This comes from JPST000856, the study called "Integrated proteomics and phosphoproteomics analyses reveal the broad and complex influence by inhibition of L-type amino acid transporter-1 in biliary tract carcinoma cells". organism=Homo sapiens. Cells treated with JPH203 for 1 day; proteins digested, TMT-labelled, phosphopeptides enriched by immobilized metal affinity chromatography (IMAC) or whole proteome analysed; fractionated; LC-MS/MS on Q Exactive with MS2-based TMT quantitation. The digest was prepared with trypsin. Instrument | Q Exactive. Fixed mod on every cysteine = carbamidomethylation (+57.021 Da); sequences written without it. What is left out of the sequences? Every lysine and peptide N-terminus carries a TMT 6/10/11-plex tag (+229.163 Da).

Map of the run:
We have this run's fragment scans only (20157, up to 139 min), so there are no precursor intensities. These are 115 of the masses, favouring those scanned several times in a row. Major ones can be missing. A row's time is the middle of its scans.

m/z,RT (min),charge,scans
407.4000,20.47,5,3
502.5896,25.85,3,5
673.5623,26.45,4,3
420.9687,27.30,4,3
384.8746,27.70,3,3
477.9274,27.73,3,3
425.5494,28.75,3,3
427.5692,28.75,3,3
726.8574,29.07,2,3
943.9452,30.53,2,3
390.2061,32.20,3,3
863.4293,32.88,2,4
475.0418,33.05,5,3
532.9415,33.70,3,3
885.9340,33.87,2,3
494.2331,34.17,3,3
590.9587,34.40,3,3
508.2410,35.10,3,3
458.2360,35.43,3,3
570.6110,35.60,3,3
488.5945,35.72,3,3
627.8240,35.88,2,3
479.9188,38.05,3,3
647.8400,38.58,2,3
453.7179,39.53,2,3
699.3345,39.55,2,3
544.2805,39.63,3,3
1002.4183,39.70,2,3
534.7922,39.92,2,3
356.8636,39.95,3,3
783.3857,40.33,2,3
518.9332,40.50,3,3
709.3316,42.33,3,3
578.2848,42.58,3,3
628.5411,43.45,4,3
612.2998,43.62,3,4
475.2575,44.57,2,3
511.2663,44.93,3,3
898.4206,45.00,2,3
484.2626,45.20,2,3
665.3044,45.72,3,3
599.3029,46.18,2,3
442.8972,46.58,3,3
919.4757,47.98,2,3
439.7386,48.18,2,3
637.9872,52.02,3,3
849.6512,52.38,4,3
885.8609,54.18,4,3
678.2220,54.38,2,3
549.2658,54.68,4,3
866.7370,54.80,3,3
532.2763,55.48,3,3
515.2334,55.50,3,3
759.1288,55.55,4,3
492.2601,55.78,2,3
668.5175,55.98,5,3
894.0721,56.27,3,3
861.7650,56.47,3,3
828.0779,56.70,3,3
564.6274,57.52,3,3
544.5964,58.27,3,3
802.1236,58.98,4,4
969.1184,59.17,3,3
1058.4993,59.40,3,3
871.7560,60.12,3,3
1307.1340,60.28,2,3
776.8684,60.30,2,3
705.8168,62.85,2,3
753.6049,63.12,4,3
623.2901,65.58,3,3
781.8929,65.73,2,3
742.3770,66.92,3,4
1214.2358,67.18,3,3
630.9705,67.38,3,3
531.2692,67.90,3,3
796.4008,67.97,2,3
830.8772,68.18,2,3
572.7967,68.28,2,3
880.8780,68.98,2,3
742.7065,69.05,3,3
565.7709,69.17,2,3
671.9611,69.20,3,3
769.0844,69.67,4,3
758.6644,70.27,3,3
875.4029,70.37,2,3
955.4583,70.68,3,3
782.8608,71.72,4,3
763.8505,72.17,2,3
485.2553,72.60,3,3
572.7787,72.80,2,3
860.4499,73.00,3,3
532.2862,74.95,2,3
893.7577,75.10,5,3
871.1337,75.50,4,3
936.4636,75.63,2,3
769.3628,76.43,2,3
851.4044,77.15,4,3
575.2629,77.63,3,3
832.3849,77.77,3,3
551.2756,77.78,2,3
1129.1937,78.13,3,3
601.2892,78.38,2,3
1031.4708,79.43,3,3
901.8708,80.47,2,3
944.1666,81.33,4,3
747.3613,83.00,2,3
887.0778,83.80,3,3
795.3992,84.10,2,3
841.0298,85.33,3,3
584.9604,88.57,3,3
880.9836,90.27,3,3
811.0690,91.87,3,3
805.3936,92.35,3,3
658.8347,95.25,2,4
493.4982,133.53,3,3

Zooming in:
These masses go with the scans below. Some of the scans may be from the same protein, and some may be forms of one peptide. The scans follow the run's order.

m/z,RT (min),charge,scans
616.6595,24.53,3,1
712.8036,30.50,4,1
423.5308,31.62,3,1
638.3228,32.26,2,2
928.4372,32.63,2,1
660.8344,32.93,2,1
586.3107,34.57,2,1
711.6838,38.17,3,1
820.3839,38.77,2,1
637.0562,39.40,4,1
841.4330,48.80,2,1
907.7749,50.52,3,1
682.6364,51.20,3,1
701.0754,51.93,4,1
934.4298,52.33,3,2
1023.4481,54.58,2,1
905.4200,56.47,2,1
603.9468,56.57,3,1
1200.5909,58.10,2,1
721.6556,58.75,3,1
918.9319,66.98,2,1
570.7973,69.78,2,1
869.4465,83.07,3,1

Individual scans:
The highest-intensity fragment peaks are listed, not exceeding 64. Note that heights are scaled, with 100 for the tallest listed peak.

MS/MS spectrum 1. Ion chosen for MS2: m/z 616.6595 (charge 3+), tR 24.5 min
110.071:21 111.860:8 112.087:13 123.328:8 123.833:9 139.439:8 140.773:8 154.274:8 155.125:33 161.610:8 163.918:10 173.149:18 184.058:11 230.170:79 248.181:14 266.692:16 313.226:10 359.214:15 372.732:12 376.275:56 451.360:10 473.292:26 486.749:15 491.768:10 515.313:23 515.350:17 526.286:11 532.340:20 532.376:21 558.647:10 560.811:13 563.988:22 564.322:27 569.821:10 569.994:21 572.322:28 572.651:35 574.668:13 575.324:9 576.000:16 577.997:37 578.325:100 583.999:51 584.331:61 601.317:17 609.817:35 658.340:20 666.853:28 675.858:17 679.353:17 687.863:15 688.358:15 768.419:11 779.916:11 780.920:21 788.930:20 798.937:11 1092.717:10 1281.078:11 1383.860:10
Labelled peaks: 376.275 [y1], 532.376 [y2], 266.692 [y2 2+], 372.732 [y4 2+], 359.214 [b1], 515.313 [b2], 515.350 [y2-NH3], 575.324 [y7-NH3 2+], 584.331 [b3-H3PO4], 609.817 [b8-H3PO4 2+], 687.863 [b9-H3PO4 2+], 583.999 [prec-H3PO4 3+], 110.071 [Imm-H], 112.087 [Imm-R-NH3], 230.170 [whole tag]
Peptide call: ERS(ph)HERPDRK
P(correct): 0.99
Source protein: PHD and RING finger domain-containing protein 1 (PHRF1, Q9P1Y6)

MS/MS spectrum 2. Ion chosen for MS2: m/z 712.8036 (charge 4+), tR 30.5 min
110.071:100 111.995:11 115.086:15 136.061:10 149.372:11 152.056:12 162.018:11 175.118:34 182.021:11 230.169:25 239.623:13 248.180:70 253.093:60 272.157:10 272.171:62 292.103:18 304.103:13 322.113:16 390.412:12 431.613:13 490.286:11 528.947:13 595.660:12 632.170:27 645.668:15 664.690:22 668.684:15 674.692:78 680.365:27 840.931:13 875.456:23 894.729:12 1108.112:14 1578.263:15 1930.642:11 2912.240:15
Labelled peaks: nothing assigned
Peptide call: no confident match

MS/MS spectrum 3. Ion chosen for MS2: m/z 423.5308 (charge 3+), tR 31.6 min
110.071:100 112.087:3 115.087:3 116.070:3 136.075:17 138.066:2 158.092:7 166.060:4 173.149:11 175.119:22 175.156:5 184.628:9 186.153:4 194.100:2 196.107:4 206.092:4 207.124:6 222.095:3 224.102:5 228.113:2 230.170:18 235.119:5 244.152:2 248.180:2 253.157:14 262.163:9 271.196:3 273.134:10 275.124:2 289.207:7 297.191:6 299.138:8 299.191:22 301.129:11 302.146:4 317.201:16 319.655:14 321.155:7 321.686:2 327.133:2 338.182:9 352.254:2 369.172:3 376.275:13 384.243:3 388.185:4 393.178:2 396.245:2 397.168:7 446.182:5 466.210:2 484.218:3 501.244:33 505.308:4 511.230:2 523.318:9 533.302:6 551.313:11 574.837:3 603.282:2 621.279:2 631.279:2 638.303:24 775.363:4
Labelled peaks: 175.119 [y1], 338.182 [y2], 501.244 [y3], 638.303 [y4], 319.655 [y4 2+], 775.363 [y5], 388.185 [y5 2+], 397.168 [b1], 631.279 [b3], 158.092 [y1-NH3], 321.155 [y2-NH3], 484.218 [y3-NH3], 621.279 [y4-NH3], 396.245 [b2-H3PO4], 533.302 [b3-H3PO4], 369.172 [a1], 603.282 [a3], 207.124 [PH-CO internal], 235.119 [PH internal], 273.134 [HY-CO internal], 275.124 [HH internal], 299.138 [YY-CO internal], 301.129 [HY internal], 327.133 [YY internal], 110.071 [Imm-H], 112.087 [Imm-R-NH3], 136.075 [Imm-Y], 230.170 [whole tag]
Peptide call: S(ph)PHHYYR
P(correct): 0.99
Source protein: Actin-binding LIM protein 3 (ABLIM3, O94929)

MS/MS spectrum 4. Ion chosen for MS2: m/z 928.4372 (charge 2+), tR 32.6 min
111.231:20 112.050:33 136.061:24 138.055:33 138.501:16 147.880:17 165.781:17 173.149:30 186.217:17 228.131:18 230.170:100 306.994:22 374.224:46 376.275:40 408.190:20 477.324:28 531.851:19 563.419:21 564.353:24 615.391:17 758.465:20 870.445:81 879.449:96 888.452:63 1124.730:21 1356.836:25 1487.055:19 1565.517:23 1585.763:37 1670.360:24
Labelled peaks: 376.275 [y1], 477.324 [y2], 564.353 [y3], 374.224 [b2], 879.449 [prec-H3PO4 2+], 230.170 [whole tag]
Peptide call: GSTS(ph)STSGSSGSSTK
P(correct): 0.25
Alternative assignments: GSTSS(ph)TSGSSGSSTK, 0.15; GST(ph)SSTSGSSGSSTK, 0.10; GSTSSTSGSSGS(ph)STK, 0.10
Localization is not certain.
Source protein: SAFB-like transcription modulator (SLTM, Q9NWH9), if the peptide is right

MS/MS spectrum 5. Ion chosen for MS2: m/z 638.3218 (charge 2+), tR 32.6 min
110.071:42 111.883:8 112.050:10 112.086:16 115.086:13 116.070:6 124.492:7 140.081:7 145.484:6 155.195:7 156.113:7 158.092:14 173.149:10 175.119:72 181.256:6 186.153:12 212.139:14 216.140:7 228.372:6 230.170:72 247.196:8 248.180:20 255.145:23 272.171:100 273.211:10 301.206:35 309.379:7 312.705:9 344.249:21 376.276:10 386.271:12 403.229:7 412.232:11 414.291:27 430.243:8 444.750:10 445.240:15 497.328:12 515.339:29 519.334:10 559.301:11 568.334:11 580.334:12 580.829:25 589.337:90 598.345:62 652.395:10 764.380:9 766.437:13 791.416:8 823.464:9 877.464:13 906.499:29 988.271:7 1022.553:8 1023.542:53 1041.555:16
Labelled peaks: 175.119 [y1], 272.171 [y2], 301.206 [b1], 414.291 [b2], 515.339 [b3], 652.395 [b4], 766.437 [b5], 823.464 [b6], 412.232 [b6 2+], 158.092 [y1-NH3], 255.145 [y2-NH3], 764.380 [y7-H3PO4], 877.464 [y8-H3PO4], 497.328 [b3-H2O], 403.229 [b6-H2O 2+], 906.499 [b7-H3PO4], 273.211 [a1], 589.337 [prec-H3PO4 2+], 110.071 [Imm-H], 112.086 [Imm-R-NH3], 230.170 [whole tag]
Peptide call: ALTHNGT(ph)PR
P(correct): 0.99
Source protein: Ras-related GTP-binding protein C (RRAGC, Q9HB90)

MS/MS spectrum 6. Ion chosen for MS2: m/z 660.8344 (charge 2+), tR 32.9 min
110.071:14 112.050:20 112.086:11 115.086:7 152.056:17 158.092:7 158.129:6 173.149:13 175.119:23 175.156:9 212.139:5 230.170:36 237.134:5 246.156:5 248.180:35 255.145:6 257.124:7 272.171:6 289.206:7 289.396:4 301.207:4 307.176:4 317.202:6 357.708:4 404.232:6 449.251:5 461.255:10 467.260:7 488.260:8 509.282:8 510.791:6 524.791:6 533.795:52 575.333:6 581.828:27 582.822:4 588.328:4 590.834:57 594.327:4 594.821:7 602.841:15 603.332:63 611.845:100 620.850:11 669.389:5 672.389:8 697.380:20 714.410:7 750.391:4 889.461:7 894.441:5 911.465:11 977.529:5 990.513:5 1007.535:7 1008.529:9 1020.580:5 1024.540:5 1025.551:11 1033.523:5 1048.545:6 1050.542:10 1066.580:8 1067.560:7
Labelled peaks: 175.119 [y1], 246.156 [y2], 317.202 [b1], 404.232 [b2], 461.255 [b3], 714.410 [b5], 357.708 [b5 2+], 158.092 [y1-NH3], 509.282 [y5-H3PO4], 255.145 [y5-H3PO4 2+], 697.380 [b5-NH3], 977.529 [b8-H3PO4], 524.791 [b9-H3PO4 2+], 289.206 [a1], 611.845 [prec-H3PO4 2+], 112.086 [Imm-R-NH3], 230.170 [whole tag]
Peptide call: SSGPRPPS(ph)AR
P(correct): 0.99
Source protein: UBX domain-containing protein 2B (UBXN2B, Q14CS0)

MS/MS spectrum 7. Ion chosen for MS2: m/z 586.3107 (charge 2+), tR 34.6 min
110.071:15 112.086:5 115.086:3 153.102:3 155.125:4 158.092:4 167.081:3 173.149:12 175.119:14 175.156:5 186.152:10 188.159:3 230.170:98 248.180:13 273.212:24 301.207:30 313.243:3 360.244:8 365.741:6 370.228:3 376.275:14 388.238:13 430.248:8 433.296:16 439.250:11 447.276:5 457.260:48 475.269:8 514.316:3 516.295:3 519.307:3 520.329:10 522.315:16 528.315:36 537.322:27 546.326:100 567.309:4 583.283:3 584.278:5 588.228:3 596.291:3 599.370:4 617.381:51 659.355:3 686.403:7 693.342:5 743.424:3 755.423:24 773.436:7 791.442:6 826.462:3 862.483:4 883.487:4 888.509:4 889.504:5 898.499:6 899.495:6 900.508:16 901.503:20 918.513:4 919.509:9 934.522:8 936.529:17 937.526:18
Labelled peaks: 376.275 [y1], 433.296 [y2], 520.329 [y3], 617.381 [y4], 301.207 [b1], 388.238 [b2], 599.370 [y4-H2O], 686.403 [y5-H3PO4], 773.436 [y6-H3PO4], 370.228 [b2-H2O], 457.260 [b3-H3PO4], 273.212 [a1], 360.244 [a2], 537.322 [prec-H3PO4 2+], 230.170 [whole tag]
Peptide call: ASS(ph)PSGK
P(correct): 0.99
Source protein: Threonine--tRNA ligase 1, cytoplasmic (TARS1, P26639)

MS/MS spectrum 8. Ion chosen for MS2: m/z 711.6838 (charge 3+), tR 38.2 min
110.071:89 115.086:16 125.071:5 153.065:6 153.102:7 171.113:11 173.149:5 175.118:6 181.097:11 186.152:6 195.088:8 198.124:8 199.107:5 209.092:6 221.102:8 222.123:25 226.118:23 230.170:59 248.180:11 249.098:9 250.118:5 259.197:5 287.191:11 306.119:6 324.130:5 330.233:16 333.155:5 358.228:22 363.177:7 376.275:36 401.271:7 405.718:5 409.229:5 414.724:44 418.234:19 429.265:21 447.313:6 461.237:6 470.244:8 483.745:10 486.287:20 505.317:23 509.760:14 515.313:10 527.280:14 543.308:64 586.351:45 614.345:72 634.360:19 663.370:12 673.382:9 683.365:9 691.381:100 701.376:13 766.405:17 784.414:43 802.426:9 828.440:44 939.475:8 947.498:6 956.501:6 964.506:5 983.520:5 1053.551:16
Labelled peaks: 376.275 [y1], 505.317 [y2], 634.360 [y3], 691.381 [y4], 828.440 [y5], 414.724 [y5 2+], 956.501 [y6], 1053.551 [y7], 527.280 [y7 2+], 287.191 [b1], 358.228 [b2], 429.265 [b3], 486.287 [b4], 543.308 [b5], 614.345 [b6], 701.376 [b7], 802.426 [b8], 405.718 [y5-H2O 2+], 939.475 [y6-NH3], 470.244 [y6-NH3 2+], 683.365 [b7-H2O], 784.414 [b8-H2O], 259.197 [a1], 330.233 [a2], 401.271 [a3], 515.313 [a5], 586.351 [a6], 673.382 [a7], 171.113 [TP-CO internal], 181.097 [TP-H2O internal], 195.088 [HG internal], 198.124 [PQ-CO internal], 199.107 [TP internal], 226.118 [PQ internal], 306.119 [HGE-H2O internal], 324.130 [HGE internal], 363.177 [PQH internal], 110.071 [Imm-H], 230.170 [whole tag]
Peptide call: GAAGGASTPT(ph)PQHGEEK
P(correct): 0.75
Alternative assignments: GAAGGAST(ph)PTPQHGEEK, 0.25
Localization is not certain.
Source protein: Leucine zipper putative tumor suppressor 3 (LZTS3, O60299)

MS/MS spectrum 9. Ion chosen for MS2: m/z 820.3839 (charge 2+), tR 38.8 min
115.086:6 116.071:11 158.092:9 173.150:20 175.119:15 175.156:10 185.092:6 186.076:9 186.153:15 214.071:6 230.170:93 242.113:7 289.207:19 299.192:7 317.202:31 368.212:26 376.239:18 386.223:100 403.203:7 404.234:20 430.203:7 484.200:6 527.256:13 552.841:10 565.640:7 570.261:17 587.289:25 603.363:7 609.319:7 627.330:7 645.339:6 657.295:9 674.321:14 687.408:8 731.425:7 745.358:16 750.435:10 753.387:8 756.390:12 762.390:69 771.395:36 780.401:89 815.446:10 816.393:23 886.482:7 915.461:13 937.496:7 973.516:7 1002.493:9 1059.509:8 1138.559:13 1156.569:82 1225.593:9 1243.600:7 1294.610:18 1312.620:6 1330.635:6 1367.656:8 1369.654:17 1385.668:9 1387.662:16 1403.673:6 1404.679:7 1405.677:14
Labelled peaks: 175.119 [y1], 403.203 [y5], 587.289 [y7], 674.321 [y8], 745.358 [y9], 816.393 [y10], 915.461 [y11], 1002.493 [y12], 1059.509 [y13], 1156.569 [y14], 317.202 [b1], 484.200 [b2], 158.092 [y1-NH3], 570.261 [y7-NH3], 657.295 [y8-NH3], 1138.559 [y14-H2O], 1225.593 [y15-H3PO4], 386.223 [b2-H3PO4], 627.330 [b5-H3PO4], 289.207 [a1], 771.395 [prec-H3PO4 2+], 185.092 [SP internal], 242.113 [PGS internal], 230.170 [whole tag]
Peptide call: SS(ph)PGSVAASPSGGGGR
P(correct): 0.95
Source protein: Oxysterol-binding protein-related protein 10 (OSBPL10, Q9BXB5)

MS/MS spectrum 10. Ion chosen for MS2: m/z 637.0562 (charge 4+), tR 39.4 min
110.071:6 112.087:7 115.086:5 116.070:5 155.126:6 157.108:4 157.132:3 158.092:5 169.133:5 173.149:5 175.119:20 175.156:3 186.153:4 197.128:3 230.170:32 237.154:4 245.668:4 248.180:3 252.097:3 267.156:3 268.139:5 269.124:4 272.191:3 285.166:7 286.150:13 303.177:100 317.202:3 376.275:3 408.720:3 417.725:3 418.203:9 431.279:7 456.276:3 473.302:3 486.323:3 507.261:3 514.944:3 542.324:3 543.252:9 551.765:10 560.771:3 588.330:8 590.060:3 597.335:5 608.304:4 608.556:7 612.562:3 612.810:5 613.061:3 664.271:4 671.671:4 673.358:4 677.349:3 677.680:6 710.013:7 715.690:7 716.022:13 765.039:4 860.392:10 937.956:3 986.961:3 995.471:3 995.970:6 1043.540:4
Labelled peaks: 175.119 [y1], 303.177 [y2], 418.203 [y3], 664.271 [y5], 860.392 [y7], 673.358 [y9 2+], 317.202 [b1], 473.302 [b2], 237.154 [b2 2+], 671.671 [b12 3+], 710.013 [b13 3+], 157.108 [y1-H2O], 158.092 [y1-NH3], 285.166 [y2-H2O], 286.150 [y2-NH3], 456.276 [b2-NH3], 542.324 [b3-H3PO4], 551.765 [b7-H3PO4 2+], 612.562 [prec-H3PO4 4+], 169.133 [PV-CO internal], 197.128 [PV internal], 486.323 [QK internal], 112.087 [Imm-R-NH3], 230.170 [whole tag], 612.810 [prec-H3PO4 4+ iso1], 613.061 [prec-H3PO4 4+ iso2]
Peptide call: SRS(ph)CREDQKPVMDDQR
P(correct): 0.99
Source protein: HLA class II histocompatibility antigen gamma chain (CD74, P04233)

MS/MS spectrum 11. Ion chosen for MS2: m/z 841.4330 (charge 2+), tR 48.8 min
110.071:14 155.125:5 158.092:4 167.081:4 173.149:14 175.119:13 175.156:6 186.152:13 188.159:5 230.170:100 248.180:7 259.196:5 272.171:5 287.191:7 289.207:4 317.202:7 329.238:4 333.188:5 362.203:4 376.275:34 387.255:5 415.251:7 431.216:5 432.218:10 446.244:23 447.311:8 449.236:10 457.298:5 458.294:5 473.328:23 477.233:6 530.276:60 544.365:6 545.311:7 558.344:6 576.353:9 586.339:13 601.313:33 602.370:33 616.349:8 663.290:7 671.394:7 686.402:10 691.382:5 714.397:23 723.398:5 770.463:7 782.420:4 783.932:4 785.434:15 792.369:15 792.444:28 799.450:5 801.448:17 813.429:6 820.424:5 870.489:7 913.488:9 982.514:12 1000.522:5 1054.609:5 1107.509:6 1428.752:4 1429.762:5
Labelled peaks: 376.275 [y1], 602.370 [y3], 287.191 [b1], 415.251 [b2], 530.276 [b3], 601.313 [b4], 714.397 [b5], 785.434 [b6], 913.488 [b7], 671.394 [y4-H3PO4], 799.450 [y5-H3PO4], 870.489 [y6-H3PO4], 1054.609 [y8-H3PO4], 982.514 [b8-H3PO4], 259.196 [a1], 387.255 [a2], 686.402 [a5], 792.444 [prec-H3PO4 2+], 230.170 [whole tag]
Peptide call: GQDAIAQS(ph)PEK
P(correct): 0.99
Source protein: SAFB-like transcription modulator (SLTM, Q9NWH9)

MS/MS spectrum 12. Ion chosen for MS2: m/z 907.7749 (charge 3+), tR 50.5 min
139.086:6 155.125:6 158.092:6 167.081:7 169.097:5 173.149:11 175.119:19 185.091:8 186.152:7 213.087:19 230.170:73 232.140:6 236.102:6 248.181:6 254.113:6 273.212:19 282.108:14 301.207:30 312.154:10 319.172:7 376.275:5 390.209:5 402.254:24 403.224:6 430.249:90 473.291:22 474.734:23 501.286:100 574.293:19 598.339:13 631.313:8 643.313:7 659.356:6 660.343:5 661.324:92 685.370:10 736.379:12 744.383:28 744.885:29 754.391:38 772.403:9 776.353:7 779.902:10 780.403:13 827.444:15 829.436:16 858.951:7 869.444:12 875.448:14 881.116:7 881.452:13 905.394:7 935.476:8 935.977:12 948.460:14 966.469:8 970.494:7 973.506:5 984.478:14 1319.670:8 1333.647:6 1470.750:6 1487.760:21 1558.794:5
Labelled peaks: 175.119 [y1], 232.140 [y2], 319.172 [y3], 390.209 [y4], 574.293 [y6], 661.324 [y7], 776.353 [y8], 905.394 [y9], 1319.670 [y11], 660.343 [y11 2+], 1487.760 [y13], 744.383 [y13 2+], 1558.794 [y14], 779.902 [y14 2+], 829.436 [y15 2+], 935.476 [y17 2+], 301.207 [b1], 430.249 [b2], 501.286 [b3], 598.339 [b4], 685.370 [b5], 158.092 [y1-NH3], 643.313 [y7-H2O], 754.391 [b6-H3PO4], 966.469 [b8-H3PO4], 273.212 [a1], 402.254 [a2], 473.291 [a3], 167.081 [PS-H2O internal], 169.097 [AP internal], 185.091 [PS internal], 213.087 [PD internal], 312.154 [PDV internal], 659.356 [GKED internal], 827.444 [PAGKED internal], 230.170 [whole tag], 744.885 [y13 2+ iso1], 780.403 [y14 2+ iso1], 935.977 [y17 2+ iso1]
Peptide call: AEAPSS(ph)PDVAPAGKEDSPSASGR
P(correct): 0.98
Source protein: PHD and RING finger domain-containing protein 1 (PHRF1, Q9P1Y6)

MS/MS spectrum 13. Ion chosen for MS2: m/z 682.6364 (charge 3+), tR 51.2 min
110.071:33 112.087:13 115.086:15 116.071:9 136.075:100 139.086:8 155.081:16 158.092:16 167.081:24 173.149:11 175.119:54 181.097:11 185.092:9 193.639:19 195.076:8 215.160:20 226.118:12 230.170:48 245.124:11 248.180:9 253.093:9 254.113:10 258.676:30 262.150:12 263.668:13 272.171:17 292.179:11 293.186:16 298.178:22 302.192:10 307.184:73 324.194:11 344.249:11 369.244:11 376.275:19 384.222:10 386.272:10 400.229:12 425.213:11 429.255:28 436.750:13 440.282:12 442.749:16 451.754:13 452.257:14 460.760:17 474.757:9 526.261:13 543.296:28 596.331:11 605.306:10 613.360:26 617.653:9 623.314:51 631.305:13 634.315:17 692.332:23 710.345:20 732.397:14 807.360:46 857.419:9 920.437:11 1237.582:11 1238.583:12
Labelled peaks: 175.119 [y1], 262.150 [y2], 425.213 [y3], 526.261 [y4], 623.314 [y5], 386.272 [b1], 193.639 [b1 2+], 158.092 [y1-NH3], 245.124 [y2-NH3], 605.306 [y5-H2O], 692.332 [y6-H3PO4], 807.360 [y7-H3PO4], 920.437 [y8-H3PO4], 1237.582 [y11-H3PO4], 440.282 [b2-NH3], 263.668 [b3-H3PO4 2+], 613.360 [b4-H3PO4], 307.184 [b4-H3PO4 2+], 384.222 [b6-H3PO4 2+], 1238.583 [b9-H2O], 155.081 [PG internal], 167.081 [SP-H2O internal], 185.092 [SP internal], 112.087 [Imm-R-NH3], 136.075 [Imm-Y], 230.170 [whole tag]
Peptide call: RAS(ph)SPGYIDS(ph)PTYSR
P(correct): 0.55
Alternative assignments: RASS(ph)PGYIDS(ph)PTYSR, 0.40
Localization is not certain.
Source protein: Actin-binding LIM protein 3 (ABLIM3, O94929)

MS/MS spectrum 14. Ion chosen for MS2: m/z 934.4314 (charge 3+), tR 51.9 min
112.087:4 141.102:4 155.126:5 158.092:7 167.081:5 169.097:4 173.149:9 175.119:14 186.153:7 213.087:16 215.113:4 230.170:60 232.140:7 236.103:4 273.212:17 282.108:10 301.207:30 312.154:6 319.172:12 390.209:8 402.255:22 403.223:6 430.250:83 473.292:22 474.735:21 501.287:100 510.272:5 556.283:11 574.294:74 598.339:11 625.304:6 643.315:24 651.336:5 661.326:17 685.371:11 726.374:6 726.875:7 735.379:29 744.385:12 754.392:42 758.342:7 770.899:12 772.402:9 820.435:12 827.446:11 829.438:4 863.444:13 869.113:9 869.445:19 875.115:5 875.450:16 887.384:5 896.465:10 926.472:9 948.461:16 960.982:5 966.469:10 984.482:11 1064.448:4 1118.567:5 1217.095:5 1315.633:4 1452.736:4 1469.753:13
Compared with scan 12, the neutral mass is about 79.97 Da heavier. Recurring here: that scan's b3, b4, b5, y1, y2, y3, y4 and y6.
Labelled peaks: 175.119 [y1], 232.140 [y2], 319.172 [y3], 390.209 [y4], 574.294 [y6], 301.207 [b1], 430.250 [b2], 501.287 [b3], 598.339 [b4], 685.371 [b5], 1064.448 [b8], 158.092 [y1-NH3], 215.113 [y2-NH3], 556.283 [y6-H2O], 643.315 [y7-H3PO4], 758.342 [y8-H3PO4], 887.384 [y9-H3PO4], 651.336 [y11-H3PO4 2+], 1469.753 [y13-H3PO4], 735.379 [y13-H3PO4 2+], 770.899 [y14-H3PO4 2+], 820.435 [y15-H3PO4 2+], 926.472 [y17-H3PO4 2+], 754.392 [b6-H3PO4], 966.469 [b8-H3PO4], 273.212 [a1], 402.255 [a2], 473.292 [a3], 141.102 [AP-CO internal], 169.097 [AP internal], 213.087 [PD internal], 312.154 [PDV internal], 827.446 [PAGKED internal], 112.087 [Imm-R-NH3], 230.170 [whole tag]
Peptide call: AEAPSS(ph)PDVAPAGKEDS(ph)PSASGR
P(correct): 0.98
Source protein: PHD and RING finger domain-containing protein 1 (PHRF1, Q9P1Y6)

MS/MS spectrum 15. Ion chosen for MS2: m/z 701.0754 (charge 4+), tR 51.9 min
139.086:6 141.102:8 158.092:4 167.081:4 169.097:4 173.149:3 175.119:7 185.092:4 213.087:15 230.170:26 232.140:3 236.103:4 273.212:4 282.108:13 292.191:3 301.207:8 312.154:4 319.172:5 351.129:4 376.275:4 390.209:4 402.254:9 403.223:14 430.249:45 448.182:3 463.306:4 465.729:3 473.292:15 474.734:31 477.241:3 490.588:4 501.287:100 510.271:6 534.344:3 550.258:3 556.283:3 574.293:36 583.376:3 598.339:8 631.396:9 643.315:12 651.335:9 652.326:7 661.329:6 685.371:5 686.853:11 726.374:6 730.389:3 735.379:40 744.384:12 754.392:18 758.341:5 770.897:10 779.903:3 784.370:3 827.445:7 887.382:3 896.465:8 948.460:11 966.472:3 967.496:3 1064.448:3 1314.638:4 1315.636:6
Same neutral mass as scan 14, in a different charge state and at about the same time. Shared peaks include that scan's b4, b5, b8, y1, y2, y3, y4 and y6.
Labelled peaks: 175.119 [y1], 232.140 [y2], 319.172 [y3], 390.209 [y4], 477.241 [y5], 574.293 [y6], 784.370 [y13 2+], 301.207 [b1], 430.249 [b2], 501.287 [b3], 598.339 [b4], 685.371 [b5], 1064.448 [b8], 158.092 [y1-NH3], 556.283 [y6-H2O], 643.315 [y7-H3PO4], 758.341 [y8-H3PO4], 887.382 [y9-H3PO4], 651.335 [y11-H3PO4 2+], 686.853 [y12-H3PO4 2+], 735.379 [y13-H3PO4 2+], 770.897 [y14-H3PO4 2+], 754.392 [b6-H3PO4], 966.472 [b8-H3PO4], 273.212 [a1], 402.254 [a2], 473.292 [a3], 141.102 [AP-CO internal], 167.081 [PS-H2O internal], 169.097 [AP internal], 185.092 [PS internal], 213.087 [PD internal], 312.154 [PDV internal], 583.376 [PAGK internal], 827.445 [PAGKED internal], 230.170 [whole tag]
Peptide call: AEAPSS(ph)PDVAPAGKEDS(ph)PSASGR
P(correct): 0.98
Source protein: PHD and RING finger domain-containing protein 1 (PHRF1, Q9P1Y6)

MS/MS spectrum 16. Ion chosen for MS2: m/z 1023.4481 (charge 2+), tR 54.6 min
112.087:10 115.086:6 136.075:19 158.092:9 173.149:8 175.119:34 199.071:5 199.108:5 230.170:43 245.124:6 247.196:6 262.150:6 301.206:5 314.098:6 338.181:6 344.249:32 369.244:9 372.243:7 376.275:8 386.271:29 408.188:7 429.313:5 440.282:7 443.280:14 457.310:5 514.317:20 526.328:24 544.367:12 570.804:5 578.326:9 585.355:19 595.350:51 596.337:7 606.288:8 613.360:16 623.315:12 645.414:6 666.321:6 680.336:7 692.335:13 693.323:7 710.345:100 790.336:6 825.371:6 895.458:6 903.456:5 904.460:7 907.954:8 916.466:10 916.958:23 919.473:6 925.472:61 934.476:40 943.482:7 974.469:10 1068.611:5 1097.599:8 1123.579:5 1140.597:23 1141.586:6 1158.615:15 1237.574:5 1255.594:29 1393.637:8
Labelled peaks: 175.119 [y1], 262.150 [y2], 623.315 [y5], 386.271 [b1], 457.310 [b2], 158.092 [y1-NH3], 245.124 [y2-NH3], 408.188 [y3-NH3], 606.288 [y5-NH3], 692.335 [y6-H3PO4], 1237.574 [y11-H3PO4], 440.282 [b2-NH3], 526.328 [b3-H2O], 613.360 [b4-H3PO4], 693.323 [b4-H2O], 1158.615 [b9-H3PO4], 429.313 [a2], 974.469 [prec-H3PO4 2+], 112.087 [Imm-R-NH3], 136.075 [Imm-Y], 230.170 [whole tag]
Peptide call: RASS(ph)PGYIDS(ph)PTYSR
P(correct): 0.50
Alternative assignments: RAS(ph)S(ph)PGYIDSPTYSR, 0.40
Localization is not certain.
Source protein: Actin-binding LIM protein 3 (ABLIM3, O94929)

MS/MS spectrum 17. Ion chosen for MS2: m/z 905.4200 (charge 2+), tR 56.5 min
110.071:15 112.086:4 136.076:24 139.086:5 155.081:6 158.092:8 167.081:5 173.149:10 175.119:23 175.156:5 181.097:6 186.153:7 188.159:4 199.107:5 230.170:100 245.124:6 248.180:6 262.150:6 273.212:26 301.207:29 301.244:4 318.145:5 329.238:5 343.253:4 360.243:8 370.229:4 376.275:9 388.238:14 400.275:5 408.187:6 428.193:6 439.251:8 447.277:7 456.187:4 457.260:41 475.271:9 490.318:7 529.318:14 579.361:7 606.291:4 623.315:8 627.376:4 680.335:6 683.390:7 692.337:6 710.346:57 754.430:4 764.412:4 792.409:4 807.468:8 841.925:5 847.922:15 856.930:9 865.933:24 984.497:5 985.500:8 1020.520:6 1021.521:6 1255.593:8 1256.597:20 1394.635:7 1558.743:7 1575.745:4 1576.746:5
Labelled peaks: 175.119 [y1], 262.150 [y2], 623.315 [y5], 301.207 [b1], 388.238 [b2], 475.271 [b3], 792.409 [b6], 1020.520 [b8], 158.092 [y1-NH3], 245.124 [y2-NH3], 408.187 [y3-NH3], 606.291 [y5-NH3], 692.337 [y6-H3PO4], 370.229 [b2-H2O], 457.260 [b3-H2O], 273.212 [a1], 360.243 [a2], 447.277 [a3], 764.412 [a6], 318.145 [PGY internal], 112.086 [Imm-R-NH3], 136.076 [Imm-Y], 230.170 [whole tag], 1021.521 [b8 iso1]
Peptide call: ASSPGYIDS(ph)PTYSR
P(correct): 0.90
Alternative assignments: ASS(ph)PGYIDSPTYSR, 0.10
Localization is not certain.
Source protein: Actin-binding LIM protein 3 (ABLIM3, O94929)

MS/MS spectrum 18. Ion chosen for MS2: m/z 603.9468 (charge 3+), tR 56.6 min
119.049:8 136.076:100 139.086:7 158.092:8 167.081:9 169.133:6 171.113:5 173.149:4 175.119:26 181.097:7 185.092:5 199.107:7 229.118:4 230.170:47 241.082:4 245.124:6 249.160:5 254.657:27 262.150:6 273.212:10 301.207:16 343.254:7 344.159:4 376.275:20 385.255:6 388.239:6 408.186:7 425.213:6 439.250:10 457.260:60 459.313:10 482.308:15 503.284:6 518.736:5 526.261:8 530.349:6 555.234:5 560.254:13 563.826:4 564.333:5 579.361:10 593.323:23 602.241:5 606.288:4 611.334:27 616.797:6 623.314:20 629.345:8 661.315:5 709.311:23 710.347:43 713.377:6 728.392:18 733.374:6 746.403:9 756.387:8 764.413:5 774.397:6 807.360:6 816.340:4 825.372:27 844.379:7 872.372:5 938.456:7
The same neutral mass as scan 17, at another charge and at about the same time. A modification may sit on another residue here, which would move the fragments between the two sites. The peaks in common include that scan's b1, b2, y1, y2 and y5.
Labelled peaks: 175.119 [y1], 262.150 [y2], 425.213 [y3], 526.261 [y4], 623.314 [y5], 710.347 [y6], 825.372 [y7], 938.456 [y8], 301.207 [b1], 388.239 [b2], 555.234 [b3], 709.311 [b5], 872.372 [b6], 158.092 [y1-NH3], 245.124 [y2-NH3], 408.186 [y3-NH3], 606.288 [y5-NH3], 807.360 [y7-H2O], 457.260 [b3-H3PO4], 611.334 [b5-H3PO4], 774.397 [b6-H3PO4], 273.212 [a1], 844.379 [a6], 167.081 [SP-H2O internal], 171.113 [PT-CO internal], 181.097 [PT-H2O internal], 185.092 [SP internal], 199.107 [PT internal], 229.118 [ID internal], 136.076 [Imm-Y], 230.170 [whole tag]
Peptide call: ASS(ph)PGYIDSPTYSR
P(correct): 0.98
Source protein: Actin-binding LIM protein 3 (ABLIM3, O94929)

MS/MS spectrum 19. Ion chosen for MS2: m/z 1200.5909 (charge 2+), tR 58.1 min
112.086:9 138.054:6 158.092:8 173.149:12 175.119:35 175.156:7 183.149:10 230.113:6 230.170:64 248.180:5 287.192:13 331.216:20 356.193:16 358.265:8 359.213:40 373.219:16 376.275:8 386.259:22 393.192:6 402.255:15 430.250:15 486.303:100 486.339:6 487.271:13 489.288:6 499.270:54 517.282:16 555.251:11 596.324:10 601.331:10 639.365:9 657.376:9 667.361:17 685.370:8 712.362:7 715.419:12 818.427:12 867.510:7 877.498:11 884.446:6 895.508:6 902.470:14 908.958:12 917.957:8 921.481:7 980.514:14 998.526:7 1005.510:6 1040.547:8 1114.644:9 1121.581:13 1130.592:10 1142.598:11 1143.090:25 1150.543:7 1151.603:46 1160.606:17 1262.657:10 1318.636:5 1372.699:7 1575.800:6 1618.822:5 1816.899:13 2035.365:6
Labelled peaks: 175.119 [y1], 373.219 [y3], 486.303 [y4], 601.331 [y5], 1040.547 [y9], 818.427 [y15 2+], 902.470 [y17 2+], 359.213 [b1], 430.250 [b2], 158.092 [y1-NH3], 356.193 [y3-NH3], 712.362 [y6-H2O], 1618.822 [y15-NH3], 499.270 [b3-H3PO4], 596.324 [b4-H3PO4], 667.361 [b5-H3PO4], 877.498 [b7-H3PO4], 1262.657 [b11-H3PO4], 1816.899 [b16-H3PO4], 908.958 [b16-H3PO4 2+], 331.216 [a1], 402.255 [a2], 1151.603 [prec-H3PO4 2+], 555.251 [PGRED internal], 112.086 [Imm-R-NH3], 230.170 [whole tag]
Peptide call: EAS(ph)PAPLAQGEPGREDLPTR
P(correct): 0.99
Source protein: PHD and RING finger domain-containing protein 1 (PHRF1, Q9P1Y6)

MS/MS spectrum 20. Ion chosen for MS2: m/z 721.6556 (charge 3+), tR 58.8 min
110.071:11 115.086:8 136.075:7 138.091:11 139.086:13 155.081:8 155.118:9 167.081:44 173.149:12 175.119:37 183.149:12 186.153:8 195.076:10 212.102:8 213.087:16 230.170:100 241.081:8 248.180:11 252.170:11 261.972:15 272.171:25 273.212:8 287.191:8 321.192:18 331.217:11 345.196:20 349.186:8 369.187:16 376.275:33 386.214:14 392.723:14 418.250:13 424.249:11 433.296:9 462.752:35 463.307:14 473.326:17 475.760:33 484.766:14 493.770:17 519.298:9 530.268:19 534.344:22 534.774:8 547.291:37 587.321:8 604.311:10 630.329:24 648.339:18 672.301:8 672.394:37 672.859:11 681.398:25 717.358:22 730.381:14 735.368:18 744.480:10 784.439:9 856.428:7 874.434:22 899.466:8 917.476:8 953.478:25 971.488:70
Labelled peaks: 175.119 [y1], 386.214 [y3], 530.268 [y5], 730.381 [y7], 874.434 [y9], 971.488 [y10], 534.774 [y11 2+], 331.217 [b1], 418.250 [b2], 547.291 [b3], 648.339 [b4], 369.187 [y3-NH3], 856.428 [y9-H2O], 953.478 [y10-H2O], 630.329 [b4-H2O], 717.358 [b5-H3PO4], 519.298 [a3], 230.170 [whole tag]
Peptide call: TSETS(ph)IS(ph)PPGSSIGSPNR
P(correct): 0.75
Alternative assignments: TSETSIS(ph)PPGS(ph)SIGSPNR, 0.20
Localization is not certain.
Source protein: Actin-binding LIM protein 3 (ABLIM3, O94929)

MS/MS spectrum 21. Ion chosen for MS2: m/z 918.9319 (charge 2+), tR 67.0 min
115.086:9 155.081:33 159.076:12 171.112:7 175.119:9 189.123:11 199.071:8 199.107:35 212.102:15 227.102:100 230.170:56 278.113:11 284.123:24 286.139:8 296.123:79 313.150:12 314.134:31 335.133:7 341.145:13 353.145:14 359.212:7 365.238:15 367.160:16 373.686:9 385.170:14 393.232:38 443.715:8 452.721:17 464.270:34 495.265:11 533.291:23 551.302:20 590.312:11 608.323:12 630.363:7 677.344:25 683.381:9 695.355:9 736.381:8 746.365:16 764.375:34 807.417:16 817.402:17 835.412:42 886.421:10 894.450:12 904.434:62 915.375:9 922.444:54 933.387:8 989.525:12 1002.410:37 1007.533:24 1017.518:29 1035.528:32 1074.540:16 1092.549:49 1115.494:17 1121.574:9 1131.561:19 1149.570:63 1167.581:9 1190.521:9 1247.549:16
Labelled peaks: nothing assigned
Peptide call: not identified

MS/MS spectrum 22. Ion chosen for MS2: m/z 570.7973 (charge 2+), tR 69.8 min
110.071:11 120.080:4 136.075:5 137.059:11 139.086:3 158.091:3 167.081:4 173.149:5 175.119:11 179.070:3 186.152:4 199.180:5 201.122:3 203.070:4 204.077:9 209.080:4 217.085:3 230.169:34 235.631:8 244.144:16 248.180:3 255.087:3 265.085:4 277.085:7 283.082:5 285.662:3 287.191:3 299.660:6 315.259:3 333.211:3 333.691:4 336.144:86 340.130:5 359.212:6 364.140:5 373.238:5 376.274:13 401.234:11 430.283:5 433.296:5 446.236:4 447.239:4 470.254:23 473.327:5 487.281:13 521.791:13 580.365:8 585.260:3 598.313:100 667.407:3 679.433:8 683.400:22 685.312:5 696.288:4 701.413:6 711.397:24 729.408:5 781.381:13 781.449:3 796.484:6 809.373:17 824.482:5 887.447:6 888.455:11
Labelled peaks: 287.191 [b1], 401.234 [b2], 696.288 [b4], 809.373 [b5], 201.122 [y2-H2O], 470.254 [b3-H3PO4], 598.313 [b4-H3PO4], 711.397 [b5-H3PO4], 824.482 [b6-H3PO4], 373.238 [a2], 781.381 [a5], 230.169 [whole tag]
Peptide call: GNS(ph)QLLLS
P(correct): 0.99
Source protein: 28S rRNA (cytosine(4447)-C(5))-methyltransferase (NOP2, P46087)

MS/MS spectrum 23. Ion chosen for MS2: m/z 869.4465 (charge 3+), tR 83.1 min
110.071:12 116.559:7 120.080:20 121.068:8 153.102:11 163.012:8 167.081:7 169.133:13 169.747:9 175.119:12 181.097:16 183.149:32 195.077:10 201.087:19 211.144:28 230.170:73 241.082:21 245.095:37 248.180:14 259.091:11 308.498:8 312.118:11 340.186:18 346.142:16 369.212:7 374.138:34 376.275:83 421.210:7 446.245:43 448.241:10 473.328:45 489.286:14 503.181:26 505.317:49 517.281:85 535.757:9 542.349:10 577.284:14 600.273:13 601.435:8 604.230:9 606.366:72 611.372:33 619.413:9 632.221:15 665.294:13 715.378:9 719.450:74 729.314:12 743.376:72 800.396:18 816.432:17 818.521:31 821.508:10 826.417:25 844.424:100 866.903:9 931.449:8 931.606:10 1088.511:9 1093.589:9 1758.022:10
Labelled peaks: 376.275 [y1], 505.317 [y2], 606.366 [y3], 719.450 [y4], 818.521 [y5], 931.606 [y6], 446.245 [b2], 517.281 [b3], 743.376 [b5], 844.424 [b6], 1088.511 [b8], 826.417 [b6-H2O], 489.286 [a3], 715.378 [a5], 816.432 [a6], 201.087 [EA internal], 241.082 [EE-H2O internal], 245.095 [PM(ox) internal], 259.091 [EE internal], 346.142 [TPM(ox) internal], 374.138 [PM(ox)E internal], 503.181 [PM(ox)EE internal], 632.221 [PM(ox)EEE internal], 230.170 [whole tag]
Peptide call: SEAPETPM(ox)EEEAELVLTEK
P(correct): 0.99
Source protein: RRP12-like protein (RRP12, Q5JTH9)

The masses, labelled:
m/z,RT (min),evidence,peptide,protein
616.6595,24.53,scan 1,ERS(ph)HERPDRK,PHRF1
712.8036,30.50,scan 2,unknown,-
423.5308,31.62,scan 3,S(ph)PHHYYR,ABLIM3
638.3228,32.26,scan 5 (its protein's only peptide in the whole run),ALTHNGT(ph)PR,RRAGC (rests on one peptide)
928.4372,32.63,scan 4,GSTS(ph)STSGSSGSSTK (only a guess),"SLTM, if the peptide is right"
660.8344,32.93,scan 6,SSGPRPPS(ph)AR,UBXN2B
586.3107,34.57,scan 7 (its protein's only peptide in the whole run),ASS(ph)PSGK,TARS1 (rests on one peptide)
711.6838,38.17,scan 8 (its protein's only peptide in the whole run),GAAGGASTPT(ph)PQHGEEK (site uncertain),LZTS3 (rests on one peptide)
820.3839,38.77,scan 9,SS(ph)PGSVAASPSGGGGR,OSBPL10
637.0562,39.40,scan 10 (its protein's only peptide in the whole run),SRS(ph)CREDQKPVMDDQR,CD74 (rests on one peptide)
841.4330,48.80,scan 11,GQDAIAQS(ph)PEK,SLTM
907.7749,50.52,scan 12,AEAPSS(ph)PDVAPAGKEDSPSASGR,PHRF1
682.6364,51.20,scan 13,RAS(ph)SPGYIDS(ph)PTYSR (site uncertain),ABLIM3
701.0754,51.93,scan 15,AEAPSS(ph)PDVAPAGKEDS(ph)PSASGR,PHRF1
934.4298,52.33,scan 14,AEAPSS(ph)PDVAPAGKEDS(ph)PSASGR,PHRF1
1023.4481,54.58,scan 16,RASS(ph)PGYIDS(ph)PTYSR (site uncertain),ABLIM3
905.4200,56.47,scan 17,ASSPGYIDS(ph)PTYSR (site uncertain),ABLIM3
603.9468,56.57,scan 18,ASS(ph)PGYIDSPTYSR,ABLIM3
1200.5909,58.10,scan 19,EAS(ph)PAPLAQGEPGREDLPTR,PHRF1
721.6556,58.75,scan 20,TSETS(ph)IS(ph)PPGSSIGSPNR (site uncertain),ABLIM3
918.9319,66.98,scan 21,unknown,-
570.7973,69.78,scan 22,GNS(ph)QLLLS,NOP2
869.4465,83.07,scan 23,SEAPETPM(ox)EEEAELVLTEK,RRP12

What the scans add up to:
- Scans 1, 12, 14, 15 and 19: 3 peptides of PHD and RING finger domain-containing protein 1 (PHRF1, Q9P1Y6). These scans cover residues 1140-1149, 1200-1219 and 1355-1377 of its 1649 residues.
- Scans 3, 13, 16, 17, 18 and 20: 4 peptides of Actin-binding LIM protein 3 (ABLIM3, O94929). These scans cover residues 276-293, 370-384 and 394-400 of its 683 residues.